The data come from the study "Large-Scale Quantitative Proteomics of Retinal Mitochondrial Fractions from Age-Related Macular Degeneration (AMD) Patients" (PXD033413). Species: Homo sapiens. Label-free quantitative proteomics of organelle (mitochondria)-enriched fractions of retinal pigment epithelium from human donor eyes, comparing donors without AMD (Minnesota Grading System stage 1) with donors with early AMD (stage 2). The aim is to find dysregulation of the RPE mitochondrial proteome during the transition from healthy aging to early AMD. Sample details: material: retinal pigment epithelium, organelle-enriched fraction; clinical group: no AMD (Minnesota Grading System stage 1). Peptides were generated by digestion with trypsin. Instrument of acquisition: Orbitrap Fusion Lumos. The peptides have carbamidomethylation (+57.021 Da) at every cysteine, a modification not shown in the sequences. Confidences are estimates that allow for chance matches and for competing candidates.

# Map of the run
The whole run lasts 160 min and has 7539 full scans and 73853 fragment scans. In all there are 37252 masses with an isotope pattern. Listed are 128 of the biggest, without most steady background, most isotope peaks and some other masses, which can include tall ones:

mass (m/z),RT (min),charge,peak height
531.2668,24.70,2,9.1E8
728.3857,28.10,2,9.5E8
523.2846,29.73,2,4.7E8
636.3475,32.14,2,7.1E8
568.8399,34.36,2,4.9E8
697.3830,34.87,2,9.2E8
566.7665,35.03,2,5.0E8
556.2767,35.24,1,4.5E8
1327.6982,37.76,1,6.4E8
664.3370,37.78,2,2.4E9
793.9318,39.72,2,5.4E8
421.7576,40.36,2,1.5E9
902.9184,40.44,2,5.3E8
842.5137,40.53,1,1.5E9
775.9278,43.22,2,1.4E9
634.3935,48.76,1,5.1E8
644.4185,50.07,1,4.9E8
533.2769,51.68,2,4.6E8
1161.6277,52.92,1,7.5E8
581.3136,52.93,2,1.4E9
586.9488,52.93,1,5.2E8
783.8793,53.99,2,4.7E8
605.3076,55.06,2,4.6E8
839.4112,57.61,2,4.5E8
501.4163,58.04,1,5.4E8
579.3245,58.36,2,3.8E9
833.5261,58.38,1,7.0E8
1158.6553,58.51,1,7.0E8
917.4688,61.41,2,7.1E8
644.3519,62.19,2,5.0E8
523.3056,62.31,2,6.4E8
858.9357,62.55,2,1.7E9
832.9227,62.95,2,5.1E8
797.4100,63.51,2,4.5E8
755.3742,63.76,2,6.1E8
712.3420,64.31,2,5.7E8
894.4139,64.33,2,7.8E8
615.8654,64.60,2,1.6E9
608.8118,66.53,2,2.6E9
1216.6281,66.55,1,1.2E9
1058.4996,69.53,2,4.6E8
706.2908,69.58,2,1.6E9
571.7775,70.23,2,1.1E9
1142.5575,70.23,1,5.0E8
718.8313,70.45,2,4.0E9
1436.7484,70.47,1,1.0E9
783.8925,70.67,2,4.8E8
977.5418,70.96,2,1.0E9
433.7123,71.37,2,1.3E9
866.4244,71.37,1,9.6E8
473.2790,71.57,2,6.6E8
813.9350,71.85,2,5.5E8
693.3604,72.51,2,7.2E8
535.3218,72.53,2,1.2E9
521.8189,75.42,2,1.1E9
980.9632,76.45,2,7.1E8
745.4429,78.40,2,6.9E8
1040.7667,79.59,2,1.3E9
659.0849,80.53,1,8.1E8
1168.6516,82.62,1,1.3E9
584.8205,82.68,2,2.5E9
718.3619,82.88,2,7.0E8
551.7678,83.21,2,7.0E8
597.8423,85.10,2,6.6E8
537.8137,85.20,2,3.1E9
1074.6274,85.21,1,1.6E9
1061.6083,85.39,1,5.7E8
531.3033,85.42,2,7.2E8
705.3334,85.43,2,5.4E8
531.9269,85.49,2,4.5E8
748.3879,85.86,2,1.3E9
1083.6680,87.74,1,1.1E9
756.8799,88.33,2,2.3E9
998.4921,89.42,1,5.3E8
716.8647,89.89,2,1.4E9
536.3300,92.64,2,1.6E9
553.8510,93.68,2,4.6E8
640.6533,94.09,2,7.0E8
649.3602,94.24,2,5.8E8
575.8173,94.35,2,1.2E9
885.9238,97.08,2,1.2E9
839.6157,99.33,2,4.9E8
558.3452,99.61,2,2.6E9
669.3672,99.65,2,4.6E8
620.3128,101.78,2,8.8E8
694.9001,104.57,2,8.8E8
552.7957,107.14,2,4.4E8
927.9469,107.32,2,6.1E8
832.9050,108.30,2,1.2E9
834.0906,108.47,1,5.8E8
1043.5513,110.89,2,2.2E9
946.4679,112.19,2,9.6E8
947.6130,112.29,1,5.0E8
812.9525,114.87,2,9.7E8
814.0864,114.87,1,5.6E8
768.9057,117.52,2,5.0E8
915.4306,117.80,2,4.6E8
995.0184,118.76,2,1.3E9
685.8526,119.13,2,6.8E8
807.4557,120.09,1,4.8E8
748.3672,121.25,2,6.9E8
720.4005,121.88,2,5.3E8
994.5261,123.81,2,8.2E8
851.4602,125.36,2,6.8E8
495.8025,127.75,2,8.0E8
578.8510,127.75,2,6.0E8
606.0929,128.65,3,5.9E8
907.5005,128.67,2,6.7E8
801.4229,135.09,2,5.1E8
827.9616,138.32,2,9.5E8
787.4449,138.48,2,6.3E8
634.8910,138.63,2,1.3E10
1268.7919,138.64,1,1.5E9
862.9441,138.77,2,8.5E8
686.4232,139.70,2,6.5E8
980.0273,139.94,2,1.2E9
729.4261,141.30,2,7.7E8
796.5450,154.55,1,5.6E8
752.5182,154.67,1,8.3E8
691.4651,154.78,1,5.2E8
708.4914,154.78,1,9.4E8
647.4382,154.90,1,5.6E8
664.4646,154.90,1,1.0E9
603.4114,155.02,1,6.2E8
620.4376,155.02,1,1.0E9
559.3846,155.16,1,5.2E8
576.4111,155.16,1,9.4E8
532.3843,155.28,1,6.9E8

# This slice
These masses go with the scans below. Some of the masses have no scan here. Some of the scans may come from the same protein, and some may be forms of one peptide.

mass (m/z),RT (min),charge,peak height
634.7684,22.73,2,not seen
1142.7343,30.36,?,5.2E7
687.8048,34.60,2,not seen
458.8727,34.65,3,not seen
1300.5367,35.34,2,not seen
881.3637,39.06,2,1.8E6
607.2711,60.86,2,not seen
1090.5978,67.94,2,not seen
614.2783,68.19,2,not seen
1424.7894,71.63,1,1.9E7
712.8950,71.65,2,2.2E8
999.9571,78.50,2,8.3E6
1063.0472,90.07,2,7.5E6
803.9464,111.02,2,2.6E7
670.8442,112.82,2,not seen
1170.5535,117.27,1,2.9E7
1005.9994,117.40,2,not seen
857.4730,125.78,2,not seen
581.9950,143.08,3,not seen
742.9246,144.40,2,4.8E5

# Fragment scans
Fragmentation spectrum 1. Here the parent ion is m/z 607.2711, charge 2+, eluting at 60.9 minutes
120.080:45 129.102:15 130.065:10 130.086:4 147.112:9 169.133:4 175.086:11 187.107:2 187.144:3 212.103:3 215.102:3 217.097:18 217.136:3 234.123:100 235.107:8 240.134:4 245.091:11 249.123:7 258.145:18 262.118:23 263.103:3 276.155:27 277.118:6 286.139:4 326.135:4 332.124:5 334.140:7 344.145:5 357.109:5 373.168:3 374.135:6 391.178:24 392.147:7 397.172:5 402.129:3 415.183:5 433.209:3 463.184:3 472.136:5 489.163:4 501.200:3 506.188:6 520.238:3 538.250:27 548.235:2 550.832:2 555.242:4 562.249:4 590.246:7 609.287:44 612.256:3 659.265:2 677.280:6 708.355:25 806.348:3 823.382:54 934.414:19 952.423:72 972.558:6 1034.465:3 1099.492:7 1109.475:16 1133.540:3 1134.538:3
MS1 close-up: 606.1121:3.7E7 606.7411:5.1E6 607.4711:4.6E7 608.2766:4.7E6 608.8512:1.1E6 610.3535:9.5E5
Fragment matches:
147.112	y1
276.155	y2
391.178	y3
538.250	y4
609.287	y5
708.355	y6
823.382	y7
952.423	y8
1099.492	y9
262.118	b2
506.188	b4
129.102	y1-H2O
130.086	y1-NH3
258.145	y2-H2O
373.168	y3-H2O
520.238	y4-H2O
934.414	y8-H2O
245.091	b2-NH3
374.135	b3-NH3
489.163	b4-NH3
659.265	b6-NH3
234.123	a2
187.107	int(DV-CO)
215.102	int(DV)
235.107	int(FD-CO)
249.123	int(FE-CO)
263.103	int(FD)
277.118	int(FE)
286.139	int(DVA)
326.135	int(EDV-H2O)
334.140	int(AFD)
344.145	int(EDV)
392.147	int(FED)
415.183	int(EDVA)
433.209	int(DVAF)
463.184	int(AFDE)
120.080	Imm-F
Candidates: {"NFEDVAFDEK": "99%"}
Source protein: Protein disulfide-isomerase (P4HB, P07237)

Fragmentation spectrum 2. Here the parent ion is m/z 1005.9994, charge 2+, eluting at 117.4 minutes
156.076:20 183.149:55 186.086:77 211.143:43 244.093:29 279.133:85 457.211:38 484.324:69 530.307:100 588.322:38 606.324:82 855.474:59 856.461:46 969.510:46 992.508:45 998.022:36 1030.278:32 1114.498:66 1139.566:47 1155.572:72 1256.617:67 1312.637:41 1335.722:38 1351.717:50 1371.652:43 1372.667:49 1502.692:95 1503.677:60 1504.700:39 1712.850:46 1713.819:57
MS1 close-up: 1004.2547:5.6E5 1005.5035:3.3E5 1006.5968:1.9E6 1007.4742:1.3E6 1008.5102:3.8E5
Fragment matches:
530.307	y4
855.474	y7
969.510	y8
1155.572	y10
1256.617	y11
1371.652	y12
1502.692	y13
1712.850	y15
186.086	b2
457.211	int(PIMD)
1372.667	y12 M+1
Candidates: {"ANIPIMDTGENPEVPFPR(+14.02)": "85%"}
Source protein: V-type proton ATPase 116 kDa subunit a 1 (ATP6V0A1, Q93050)

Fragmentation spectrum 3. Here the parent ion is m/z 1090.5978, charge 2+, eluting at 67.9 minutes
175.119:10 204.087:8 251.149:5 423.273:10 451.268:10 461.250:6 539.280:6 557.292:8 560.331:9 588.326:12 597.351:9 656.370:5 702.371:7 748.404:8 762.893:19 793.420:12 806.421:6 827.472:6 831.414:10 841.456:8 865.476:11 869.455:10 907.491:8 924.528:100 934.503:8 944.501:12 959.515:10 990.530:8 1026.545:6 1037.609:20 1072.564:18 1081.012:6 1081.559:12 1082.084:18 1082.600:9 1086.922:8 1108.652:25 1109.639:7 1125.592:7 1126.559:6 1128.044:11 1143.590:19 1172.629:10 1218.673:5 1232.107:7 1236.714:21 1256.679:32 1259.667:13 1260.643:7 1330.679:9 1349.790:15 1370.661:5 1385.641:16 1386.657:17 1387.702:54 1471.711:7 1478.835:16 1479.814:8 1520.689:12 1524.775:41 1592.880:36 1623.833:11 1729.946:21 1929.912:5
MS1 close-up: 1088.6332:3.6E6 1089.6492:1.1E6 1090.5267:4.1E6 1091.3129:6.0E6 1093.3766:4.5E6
Fragment matches:
175.119	y1
461.250	y4
827.472	y8
924.528	y9
1037.609	y10
1108.652	y11
1236.714	y12
1349.790	y13
1478.835	y14
1592.880	y15
1729.946	y16
865.476	y16++
990.530	y18++
451.268	b4
588.326	b5
702.371	b6
831.414	b7
944.501	b8
1072.564	b9
1143.590	b10
1256.679	b11
656.370	y6-NH3
907.491	y9-NH3
1125.592	b10-H2O
1126.559	b10-NH3
959.515	b18-NH3++
423.273	a4
560.331	a5
1082.084	precursor-NH3++
251.149	int(LH)
Candidates: {"LSLHHNELQALPGPVLSQAR": "99%"}
Source protein: Chondroadherin-like protein (CHADL, Q6NUI6)
Likely interfering peptide: AGESVLVHGASGGVGLAACQIAR (2+, m/z 1090.56): b6 557.292, b8 793.420, y12 1172.629, y16 1524.775

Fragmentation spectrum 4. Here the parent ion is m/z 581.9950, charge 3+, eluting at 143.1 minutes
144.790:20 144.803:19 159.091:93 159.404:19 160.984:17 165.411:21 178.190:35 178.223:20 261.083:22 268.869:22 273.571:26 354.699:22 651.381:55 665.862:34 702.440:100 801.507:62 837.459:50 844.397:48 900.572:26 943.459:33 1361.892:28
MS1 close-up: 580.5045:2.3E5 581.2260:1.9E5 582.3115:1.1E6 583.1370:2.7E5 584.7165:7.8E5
Fragment matches:
702.440	y6
801.507	y7
900.572	y8
844.397	b7
943.459	b8
Candidates: {"MKNPMLEVVSLLLEK": "60%"}
Source protein: Lecithin retinol acyltransferase (LRAT, O95237), if the peptide is right

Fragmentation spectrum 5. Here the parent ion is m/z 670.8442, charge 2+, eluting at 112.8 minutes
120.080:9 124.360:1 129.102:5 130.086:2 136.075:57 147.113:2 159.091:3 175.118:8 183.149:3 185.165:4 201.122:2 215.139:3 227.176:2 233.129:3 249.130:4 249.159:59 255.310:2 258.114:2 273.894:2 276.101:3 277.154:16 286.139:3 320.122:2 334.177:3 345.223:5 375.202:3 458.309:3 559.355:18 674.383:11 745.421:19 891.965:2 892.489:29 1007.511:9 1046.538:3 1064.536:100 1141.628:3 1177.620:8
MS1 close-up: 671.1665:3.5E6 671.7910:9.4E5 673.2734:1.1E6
Fragment matches:
175.118	y1
345.223	y3
458.309	y4
559.355	y5
674.383	y6
745.421	y7
892.489	y8
1007.511	y9
1064.536	y10
1177.620	y11
277.154	b2
334.177	b3
249.159	a2
215.139	int(TL)
286.139	int(LGD)
320.122	int(GDF)
120.080	Imm-F
136.075	Imm-Y
Candidates: {"YLGDFADTLGLR": "99%"}
Source protein: FAD-dependent oxidoreductase domain-containing protein 2 (FOXRED2, Q8IWF2)

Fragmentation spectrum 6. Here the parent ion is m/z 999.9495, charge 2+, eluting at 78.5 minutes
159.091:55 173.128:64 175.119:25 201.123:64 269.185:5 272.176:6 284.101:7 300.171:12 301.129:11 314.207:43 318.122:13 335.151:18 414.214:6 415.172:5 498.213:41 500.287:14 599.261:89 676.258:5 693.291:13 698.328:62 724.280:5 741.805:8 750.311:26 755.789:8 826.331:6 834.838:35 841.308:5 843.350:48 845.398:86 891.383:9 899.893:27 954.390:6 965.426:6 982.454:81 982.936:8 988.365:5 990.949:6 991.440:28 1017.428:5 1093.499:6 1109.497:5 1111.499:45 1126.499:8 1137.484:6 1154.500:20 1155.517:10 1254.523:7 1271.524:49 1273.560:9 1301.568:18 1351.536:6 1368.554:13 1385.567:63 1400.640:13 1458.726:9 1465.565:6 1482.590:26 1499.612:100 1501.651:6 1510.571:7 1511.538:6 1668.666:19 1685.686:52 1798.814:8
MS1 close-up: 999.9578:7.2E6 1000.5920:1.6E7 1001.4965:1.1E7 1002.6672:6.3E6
Fragment matches:
175.119	y1
335.151	y2
498.213	y3
599.261	y4
698.328	y5
845.398	y6
982.454	y7
1111.499	y8
1271.524	y9
1385.567	y10
693.291	y10++
1499.612	y11
750.311	y11++
1685.686	y12
843.350	y12++
899.893	y13++
201.123	b2
314.207	b3
500.287	b4
1154.500	b9
1301.568	b10
1400.640	b11
318.122	y2-NH3
965.426	y7-NH3
1368.554	y10-NH3
1482.590	y11-NH3
1668.666	y12-NH3
834.838	y12-NH3++
891.383	y13-NH3++
1137.484	b9-NH3
173.128	a2
990.949	precursor-H2O++
991.440	precursor-NH3++
272.176	int(LW-CO)
300.171	int(LW)
301.129	int(WN)
414.214	int(LWN)
415.172	int(WNN)
159.091	Imm-W
Candidates: {"SLLWNNCEHFVTYCR": "99%"}
Source protein: Lecithin retinol acyltransferase (LRAT, O95237)

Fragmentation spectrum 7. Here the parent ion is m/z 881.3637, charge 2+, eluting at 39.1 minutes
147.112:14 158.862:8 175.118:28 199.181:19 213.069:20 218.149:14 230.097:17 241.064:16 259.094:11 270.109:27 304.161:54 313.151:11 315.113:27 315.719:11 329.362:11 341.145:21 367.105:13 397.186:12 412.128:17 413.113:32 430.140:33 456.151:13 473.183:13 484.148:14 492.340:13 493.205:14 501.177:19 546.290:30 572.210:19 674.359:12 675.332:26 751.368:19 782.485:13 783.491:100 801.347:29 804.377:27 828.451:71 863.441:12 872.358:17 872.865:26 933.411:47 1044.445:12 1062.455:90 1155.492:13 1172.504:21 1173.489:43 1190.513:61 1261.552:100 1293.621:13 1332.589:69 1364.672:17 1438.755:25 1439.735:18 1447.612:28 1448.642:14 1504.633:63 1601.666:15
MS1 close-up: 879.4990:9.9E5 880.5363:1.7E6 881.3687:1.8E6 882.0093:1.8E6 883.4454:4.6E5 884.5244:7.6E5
Fragment matches:
175.118	y1
304.161	y2
546.290	y4
675.332	y5
804.377	y6
933.411	y7
1062.455	y8
1190.513	y9
1261.552	y10
1332.589	y11
1447.612	y12
1504.633	y13
1601.666	y14
801.347	y14++
315.113	b3
430.140	b4
501.177	b5
572.210	b6
1044.445	y8-H2O
1172.504	y9-H2O
1173.489	y9-NH3
412.128	b4-H2O
230.097	a2
473.183	a5
872.358	precursor-H2O++
872.865	precursor-NH3++
259.094	int(EE)
270.109	int(PGD)
341.145	int(PGDA)
Candidates: {"CPGDAAQEEEELEER": "99%"}
Source protein: Chondroadherin-like protein (CHADL, Q6NUI6)

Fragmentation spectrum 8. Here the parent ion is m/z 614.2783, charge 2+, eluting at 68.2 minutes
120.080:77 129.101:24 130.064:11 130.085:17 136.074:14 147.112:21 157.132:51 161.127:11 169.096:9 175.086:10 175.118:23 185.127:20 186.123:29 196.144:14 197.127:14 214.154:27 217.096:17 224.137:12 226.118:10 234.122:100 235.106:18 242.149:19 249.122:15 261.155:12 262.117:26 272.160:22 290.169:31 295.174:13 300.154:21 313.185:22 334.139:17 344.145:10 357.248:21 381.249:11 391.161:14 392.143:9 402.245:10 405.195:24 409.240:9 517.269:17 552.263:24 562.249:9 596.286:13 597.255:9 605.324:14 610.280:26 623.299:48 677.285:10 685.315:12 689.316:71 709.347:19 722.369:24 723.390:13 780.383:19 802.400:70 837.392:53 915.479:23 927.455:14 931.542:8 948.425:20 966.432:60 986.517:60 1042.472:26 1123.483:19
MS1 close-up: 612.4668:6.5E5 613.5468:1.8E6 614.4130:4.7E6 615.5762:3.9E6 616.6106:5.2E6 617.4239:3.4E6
Compared with scan 1, the neutral mass is about 14.01 Da heavier. Recurring here: that scan's b2 and y1. Shifted by that mass: that scan's y2 to 290.169, y3 to 405.195, y4 to 552.263, y5 to 623.299, y6 to 722.369.
Fragment matches:
147.112	y1
290.169	y2
405.195	y3
552.263	y4
623.299	y5
722.369	y6
837.392	y7
966.432	y8
262.117	b2
391.161	b3
129.101	y1-H2O
130.085	y1-NH3
272.160	y2-H2O
948.425	y8-H2O
234.122	a2
334.139	int(AFD)
344.145	int(EDV)
392.143	int(FED)
120.080	Imm-F
Candidates: {"NFEDVAFDE(+14.02)K": "90%"}
Source protein: Protein disulfide-isomerase (P4HB, P07237)

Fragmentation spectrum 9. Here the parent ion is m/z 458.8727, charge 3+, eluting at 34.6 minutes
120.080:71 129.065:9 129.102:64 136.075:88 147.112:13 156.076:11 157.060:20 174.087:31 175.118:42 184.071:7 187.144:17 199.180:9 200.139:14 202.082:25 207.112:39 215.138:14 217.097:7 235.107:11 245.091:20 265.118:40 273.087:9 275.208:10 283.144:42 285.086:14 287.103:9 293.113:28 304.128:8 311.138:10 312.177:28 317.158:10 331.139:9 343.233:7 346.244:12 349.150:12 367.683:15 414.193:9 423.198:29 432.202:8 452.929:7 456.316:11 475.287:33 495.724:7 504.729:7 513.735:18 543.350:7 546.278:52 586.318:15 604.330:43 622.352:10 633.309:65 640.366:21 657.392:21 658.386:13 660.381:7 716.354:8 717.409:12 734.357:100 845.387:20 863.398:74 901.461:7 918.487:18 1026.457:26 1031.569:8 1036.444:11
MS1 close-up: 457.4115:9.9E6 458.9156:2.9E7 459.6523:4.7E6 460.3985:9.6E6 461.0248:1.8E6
Fragment matches:
175.118	y1
312.177	y2
546.278	y4
633.309	y5
317.158	y5++
734.357	y6
367.683	y6++
863.398	y7
432.202	y7++
1026.457	y8
513.735	y8++
202.082	b2
349.150	b3
845.387	y7-H2O
423.198	y7-H2O++
504.729	y8-H2O++
184.071	b2-H2O
331.139	b3-H2O
174.087	a2
207.112	int(SF-CO)
217.097	int(SF-H2O)
235.107	int(SF)
265.118	int(YE-CO)
283.144	int(FY-CO)
293.113	int(YE)
311.138	int(FY)
120.080	Imm-F
136.075	Imm-Y
Candidates: {"NSFYETSSFHR": "99%"}
Source protein: Lecithin retinol acyltransferase (LRAT, O95237)

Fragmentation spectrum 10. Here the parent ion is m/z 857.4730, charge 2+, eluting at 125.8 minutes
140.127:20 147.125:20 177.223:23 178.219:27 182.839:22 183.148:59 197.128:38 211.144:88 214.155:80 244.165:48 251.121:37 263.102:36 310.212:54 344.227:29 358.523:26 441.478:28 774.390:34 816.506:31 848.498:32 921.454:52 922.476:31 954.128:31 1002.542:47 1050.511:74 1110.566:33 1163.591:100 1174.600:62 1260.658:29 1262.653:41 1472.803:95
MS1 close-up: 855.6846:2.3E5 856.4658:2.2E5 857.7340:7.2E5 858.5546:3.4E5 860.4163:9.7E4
Fragment matches:
244.165	y2
774.390	y7
921.454	y8
1050.511	y9
1163.591	y10
1262.653	y11
1472.803	y13
214.155	a2
310.212	int(PLV)
Candidates: {"QLPLVIEFTEQTAPK": "99%"}
Source protein: Protein disulfide-isomerase (P4HB, P07237)

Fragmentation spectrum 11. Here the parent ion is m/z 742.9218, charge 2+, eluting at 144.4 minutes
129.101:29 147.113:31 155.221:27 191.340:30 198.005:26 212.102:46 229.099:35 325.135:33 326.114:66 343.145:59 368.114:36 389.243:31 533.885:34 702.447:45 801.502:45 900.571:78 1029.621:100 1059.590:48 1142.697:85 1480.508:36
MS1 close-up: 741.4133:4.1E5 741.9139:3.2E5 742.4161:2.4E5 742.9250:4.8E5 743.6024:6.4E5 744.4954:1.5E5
Fragment matches:
147.113	y1
389.243	y3
702.447	y6
801.502	y7
900.571	y8
1029.621	y9
1142.697	y10
212.102	b2
343.145	b3
129.101	y1-H2O
325.135	b3-H2O
326.114	b3-NH3
229.099	int(PM)
Candidates: {"NPMLEVVSLLLEK": "99%"}
Source protein: Lecithin retinol acyltransferase (LRAT, O95237)

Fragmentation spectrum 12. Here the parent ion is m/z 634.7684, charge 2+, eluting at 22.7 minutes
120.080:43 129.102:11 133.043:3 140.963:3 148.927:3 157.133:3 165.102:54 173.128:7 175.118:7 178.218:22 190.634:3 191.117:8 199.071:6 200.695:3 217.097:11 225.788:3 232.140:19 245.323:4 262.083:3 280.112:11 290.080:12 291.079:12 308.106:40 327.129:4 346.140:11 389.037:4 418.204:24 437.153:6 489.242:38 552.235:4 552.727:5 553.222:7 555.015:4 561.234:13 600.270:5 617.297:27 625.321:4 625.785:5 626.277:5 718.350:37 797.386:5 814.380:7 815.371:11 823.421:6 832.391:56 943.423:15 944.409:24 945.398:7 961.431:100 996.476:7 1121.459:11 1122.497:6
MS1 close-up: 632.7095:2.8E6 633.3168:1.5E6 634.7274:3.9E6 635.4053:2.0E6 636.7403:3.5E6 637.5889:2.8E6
Fragment matches:
175.118	y1
232.140	y2
418.204	y4
489.242	y5
617.297	y6
718.350	y7
832.391	y8
961.431	y9
1121.459	y10
561.234	y10++
308.106	b2
437.153	b3
600.270	y6-NH3
814.380	y8-H2O
815.371	y8-NH3
943.423	y9-H2O
944.409	y9-NH3
552.235	y10-H2O++
552.727	y10-NH3++
280.112	a2
262.083	int(CE-CO)
290.080	int(CE)
120.080	Imm-F
133.043	Imm-C(cam)
Candidates: {"FCENTQAGEGR": "99%"}
Source protein: Golgi apparatus protein 1 (GLG1, Q92896)

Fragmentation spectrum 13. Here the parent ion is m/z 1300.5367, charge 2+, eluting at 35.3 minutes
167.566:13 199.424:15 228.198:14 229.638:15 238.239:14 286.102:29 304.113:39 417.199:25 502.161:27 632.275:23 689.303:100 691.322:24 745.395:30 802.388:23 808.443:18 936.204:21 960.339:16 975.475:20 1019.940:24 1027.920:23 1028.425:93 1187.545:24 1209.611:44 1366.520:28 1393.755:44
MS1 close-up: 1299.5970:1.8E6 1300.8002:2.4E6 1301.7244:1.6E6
Fragment matches:
632.275	y5
689.303	y6
802.388	y7
1027.920	y17++
304.113	b3
417.199	b4
286.102	b3-H2O
502.161	int(PECD)
Candidates: {"SSELEPECDQCKDGYIGPNCNK": "90%"}
Source protein: Multiple epidermal growth factor-like domains protein 9 (MEGF9, Q9H1U4)

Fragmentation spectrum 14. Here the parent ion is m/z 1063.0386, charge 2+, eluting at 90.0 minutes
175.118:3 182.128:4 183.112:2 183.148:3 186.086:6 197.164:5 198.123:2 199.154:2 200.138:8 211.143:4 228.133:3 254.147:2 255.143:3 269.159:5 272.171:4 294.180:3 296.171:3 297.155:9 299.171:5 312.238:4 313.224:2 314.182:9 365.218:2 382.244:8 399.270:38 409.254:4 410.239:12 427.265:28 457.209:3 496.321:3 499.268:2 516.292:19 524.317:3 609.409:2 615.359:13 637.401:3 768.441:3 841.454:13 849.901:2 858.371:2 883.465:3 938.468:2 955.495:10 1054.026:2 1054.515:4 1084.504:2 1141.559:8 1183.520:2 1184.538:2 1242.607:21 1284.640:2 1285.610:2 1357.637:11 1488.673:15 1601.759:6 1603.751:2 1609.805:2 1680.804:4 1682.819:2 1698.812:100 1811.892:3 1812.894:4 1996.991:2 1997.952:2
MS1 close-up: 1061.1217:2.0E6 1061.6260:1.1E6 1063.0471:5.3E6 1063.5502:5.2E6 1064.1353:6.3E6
Fragment matches:
175.118	y1
272.171	y2
516.292	y4
615.359	y5
841.454	y7
955.495	y8
1141.559	y10
1242.607	y11
1357.637	y12
1488.673	y13
1601.759	y14
1698.812	y15
849.901	y15++
1811.892	y16
200.138	b2
314.182	b3
427.265	b4
524.317	b5
637.401	b6
768.441	b7
883.465	b8
255.143	y2-NH3
499.268	y4-NH3
938.468	y8-NH3
1680.804	y15-H2O
182.128	b2-H2O
183.112	b2-NH3
296.171	b3-H2O
297.155	b3-NH3
409.254	b4-H2O
410.239	b4-NH3
399.270	a4
496.321	a5
609.409	a6
1054.026	precursor-H2O++
1054.515	precursor-NH3++
183.148	int(IP-CO)
186.086	int(AN)
211.143	int(IP)
228.133	int(NI)
299.171	int(ANI)
457.209	int(PIMD)
1812.894	y16 M+1
Candidates: {"KANIPIMDTGENPEVPFPR": "99%"}
Source protein: V-type proton ATPase 116 kDa subunit a 1 (ATP6V0A1, Q93050)

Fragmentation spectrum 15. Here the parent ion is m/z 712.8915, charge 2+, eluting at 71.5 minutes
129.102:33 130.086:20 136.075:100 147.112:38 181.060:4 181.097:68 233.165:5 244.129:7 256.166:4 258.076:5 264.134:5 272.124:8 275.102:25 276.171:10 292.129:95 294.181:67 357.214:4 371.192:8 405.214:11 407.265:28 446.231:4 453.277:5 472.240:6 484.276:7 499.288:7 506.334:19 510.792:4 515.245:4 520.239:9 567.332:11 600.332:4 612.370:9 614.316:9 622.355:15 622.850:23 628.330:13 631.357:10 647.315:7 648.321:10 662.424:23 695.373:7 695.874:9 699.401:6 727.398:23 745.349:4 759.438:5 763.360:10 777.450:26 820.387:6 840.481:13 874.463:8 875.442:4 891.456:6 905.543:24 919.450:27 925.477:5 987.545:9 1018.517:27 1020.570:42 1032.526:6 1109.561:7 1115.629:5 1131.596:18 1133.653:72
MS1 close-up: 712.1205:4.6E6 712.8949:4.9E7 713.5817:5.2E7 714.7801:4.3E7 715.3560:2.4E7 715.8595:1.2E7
Fragment matches:
147.112	y1
294.181	y2
407.265	y3
506.334	y4
662.424	y6
777.450	y7
905.543	y8
453.277	y8++
1020.570	y9
510.792	y9++
1133.653	y10
567.332	y10++
631.357	y11++
292.129	b2
405.214	b3
520.239	b4
763.360	b6
820.387	b7
919.450	b8
1018.517	b9
1131.596	b10
129.102	y1-H2O
130.086	y1-NH3
276.171	y2-H2O
759.438	y7-H2O
622.355	y11-H2O++
622.850	y11-NH3++
275.102	b2-NH3
745.349	b6-H2O
264.134	a2
891.456	a8
244.129	int(DK)
256.166	int(GVV)
272.124	int(DGV)
357.214	int(LDK)
371.192	int(DGVV)
472.240	int(LDKD)
136.075	Imm-Y
Candidates: {"YQLDKDGVVLFK": "99%"}
Source protein: Protein disulfide-isomerase (P4HB, P07237)

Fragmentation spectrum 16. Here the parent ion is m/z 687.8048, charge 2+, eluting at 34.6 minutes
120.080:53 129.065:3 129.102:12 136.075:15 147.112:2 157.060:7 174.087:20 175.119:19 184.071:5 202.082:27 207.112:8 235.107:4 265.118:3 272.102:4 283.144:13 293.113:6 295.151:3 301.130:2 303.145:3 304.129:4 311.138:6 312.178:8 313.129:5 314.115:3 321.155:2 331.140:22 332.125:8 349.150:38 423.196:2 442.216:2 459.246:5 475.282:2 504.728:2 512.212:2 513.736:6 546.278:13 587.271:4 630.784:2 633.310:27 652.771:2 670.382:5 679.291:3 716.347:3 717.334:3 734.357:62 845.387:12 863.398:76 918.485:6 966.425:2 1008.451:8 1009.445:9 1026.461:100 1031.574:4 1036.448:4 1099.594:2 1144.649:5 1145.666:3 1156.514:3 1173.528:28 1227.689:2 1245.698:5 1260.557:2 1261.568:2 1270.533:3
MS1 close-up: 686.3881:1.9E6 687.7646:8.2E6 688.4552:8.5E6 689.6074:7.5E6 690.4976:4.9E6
Same neutral mass as scan 9, at another charge and at about the same time. Recurring here: that scan's y1, y2, y4, y5, y6, y7, y8 and y8++.
Fragment matches:
175.119	y1
312.178	y2
459.246	y3
546.278	y4
633.310	y5
734.357	y6
863.398	y7
1026.461	y8
513.736	y8++
1173.528	y9
587.271	y9++
1260.557	y10
630.784	y10++
202.082	b2
349.150	b3
512.212	b4
295.151	y2-NH3
442.216	y3-NH3
716.347	y6-H2O
717.334	y6-NH3
845.387	y7-H2O
423.196	y7-H2O++
1008.451	y8-H2O
1009.445	y8-NH3
504.728	y8-H2O++
1156.514	y9-NH3
184.071	b2-H2O
331.140	b3-H2O
332.125	b3-NH3
174.087	a2
321.155	a3
679.291	precursor-NH3++
207.112	int(SF-CO)
235.107	int(SF)
265.118	int(YE-CO)
283.144	int(FY-CO)
293.113	int(YE)
311.138	int(FY)
120.080	Imm-F
136.075	Imm-Y
1261.568	y10 M+1
Candidates: {"NSFYETSSFHR": "99%"}
Source protein: Lecithin retinol acyltransferase (LRAT, O95237)

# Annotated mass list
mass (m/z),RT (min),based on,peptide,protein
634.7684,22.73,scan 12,FCENTQAGEGR,GLG1
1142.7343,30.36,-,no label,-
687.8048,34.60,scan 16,NSFYETSSFHR,LRAT
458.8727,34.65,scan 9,NSFYETSSFHR,LRAT
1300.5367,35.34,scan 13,SSELEPECDQCKDGYIGPNCNK,MEGF9
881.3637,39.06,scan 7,CPGDAAQEEEELEER,CHADL
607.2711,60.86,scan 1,NFEDVAFDEK,P4HB
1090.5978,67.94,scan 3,LSLHHNELQALPGPVLSQAR,CHADL
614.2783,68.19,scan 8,NFEDVAFDE(+14.02)K,P4HB
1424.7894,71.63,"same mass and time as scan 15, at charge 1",YQLDKDGVVLFK,P4HB
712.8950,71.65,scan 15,YQLDKDGVVLFK,P4HB
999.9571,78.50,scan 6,SLLWNNCEHFVTYCR,LRAT
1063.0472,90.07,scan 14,KANIPIMDTGENPEVPFPR,ATP6V0A1
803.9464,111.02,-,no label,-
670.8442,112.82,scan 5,YLGDFADTLGLR,FOXRED2
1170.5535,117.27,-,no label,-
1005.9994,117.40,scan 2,ANIPIMDTGENPEVPFPR(+14.02),ATP6V0A1
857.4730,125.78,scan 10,QLPLVIEFTEQTAPK,P4HB
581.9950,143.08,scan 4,MKNPMLEVVSLLLEK (uncertain),"LRAT, if the peptide is right"
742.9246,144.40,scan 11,NPMLEVVSLLLEK,LRAT

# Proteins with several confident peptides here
- Scans 1, 8, 10 and 15: 3 peptides of Protein disulfide-isomerase (P4HB, P07237). These scans cover residues 196-207, 233-247 and 376-385 of its 508 residues.
- Scans 2 and 14: 2 peptides of V-type proton ATPase 116 kDa subunit a 1 (ATP6V0A1, Q93050). These scans cover residues 74-92 of its 837 residues.
- Scans 3 and 7: 2 peptides of Chondroadherin-like protein (CHADL, Q6NUI6). These scans cover residues 211-230 and 357-371 of its 762 residues.
- Scans 6, 9, 11 and 16: 3 peptides of Lecithin retinol acyltransferase (LRAT, O95237). These scans cover residues 3-15, 37-47 and 155-169 of its 230 residues. Scan 4 may belong here too.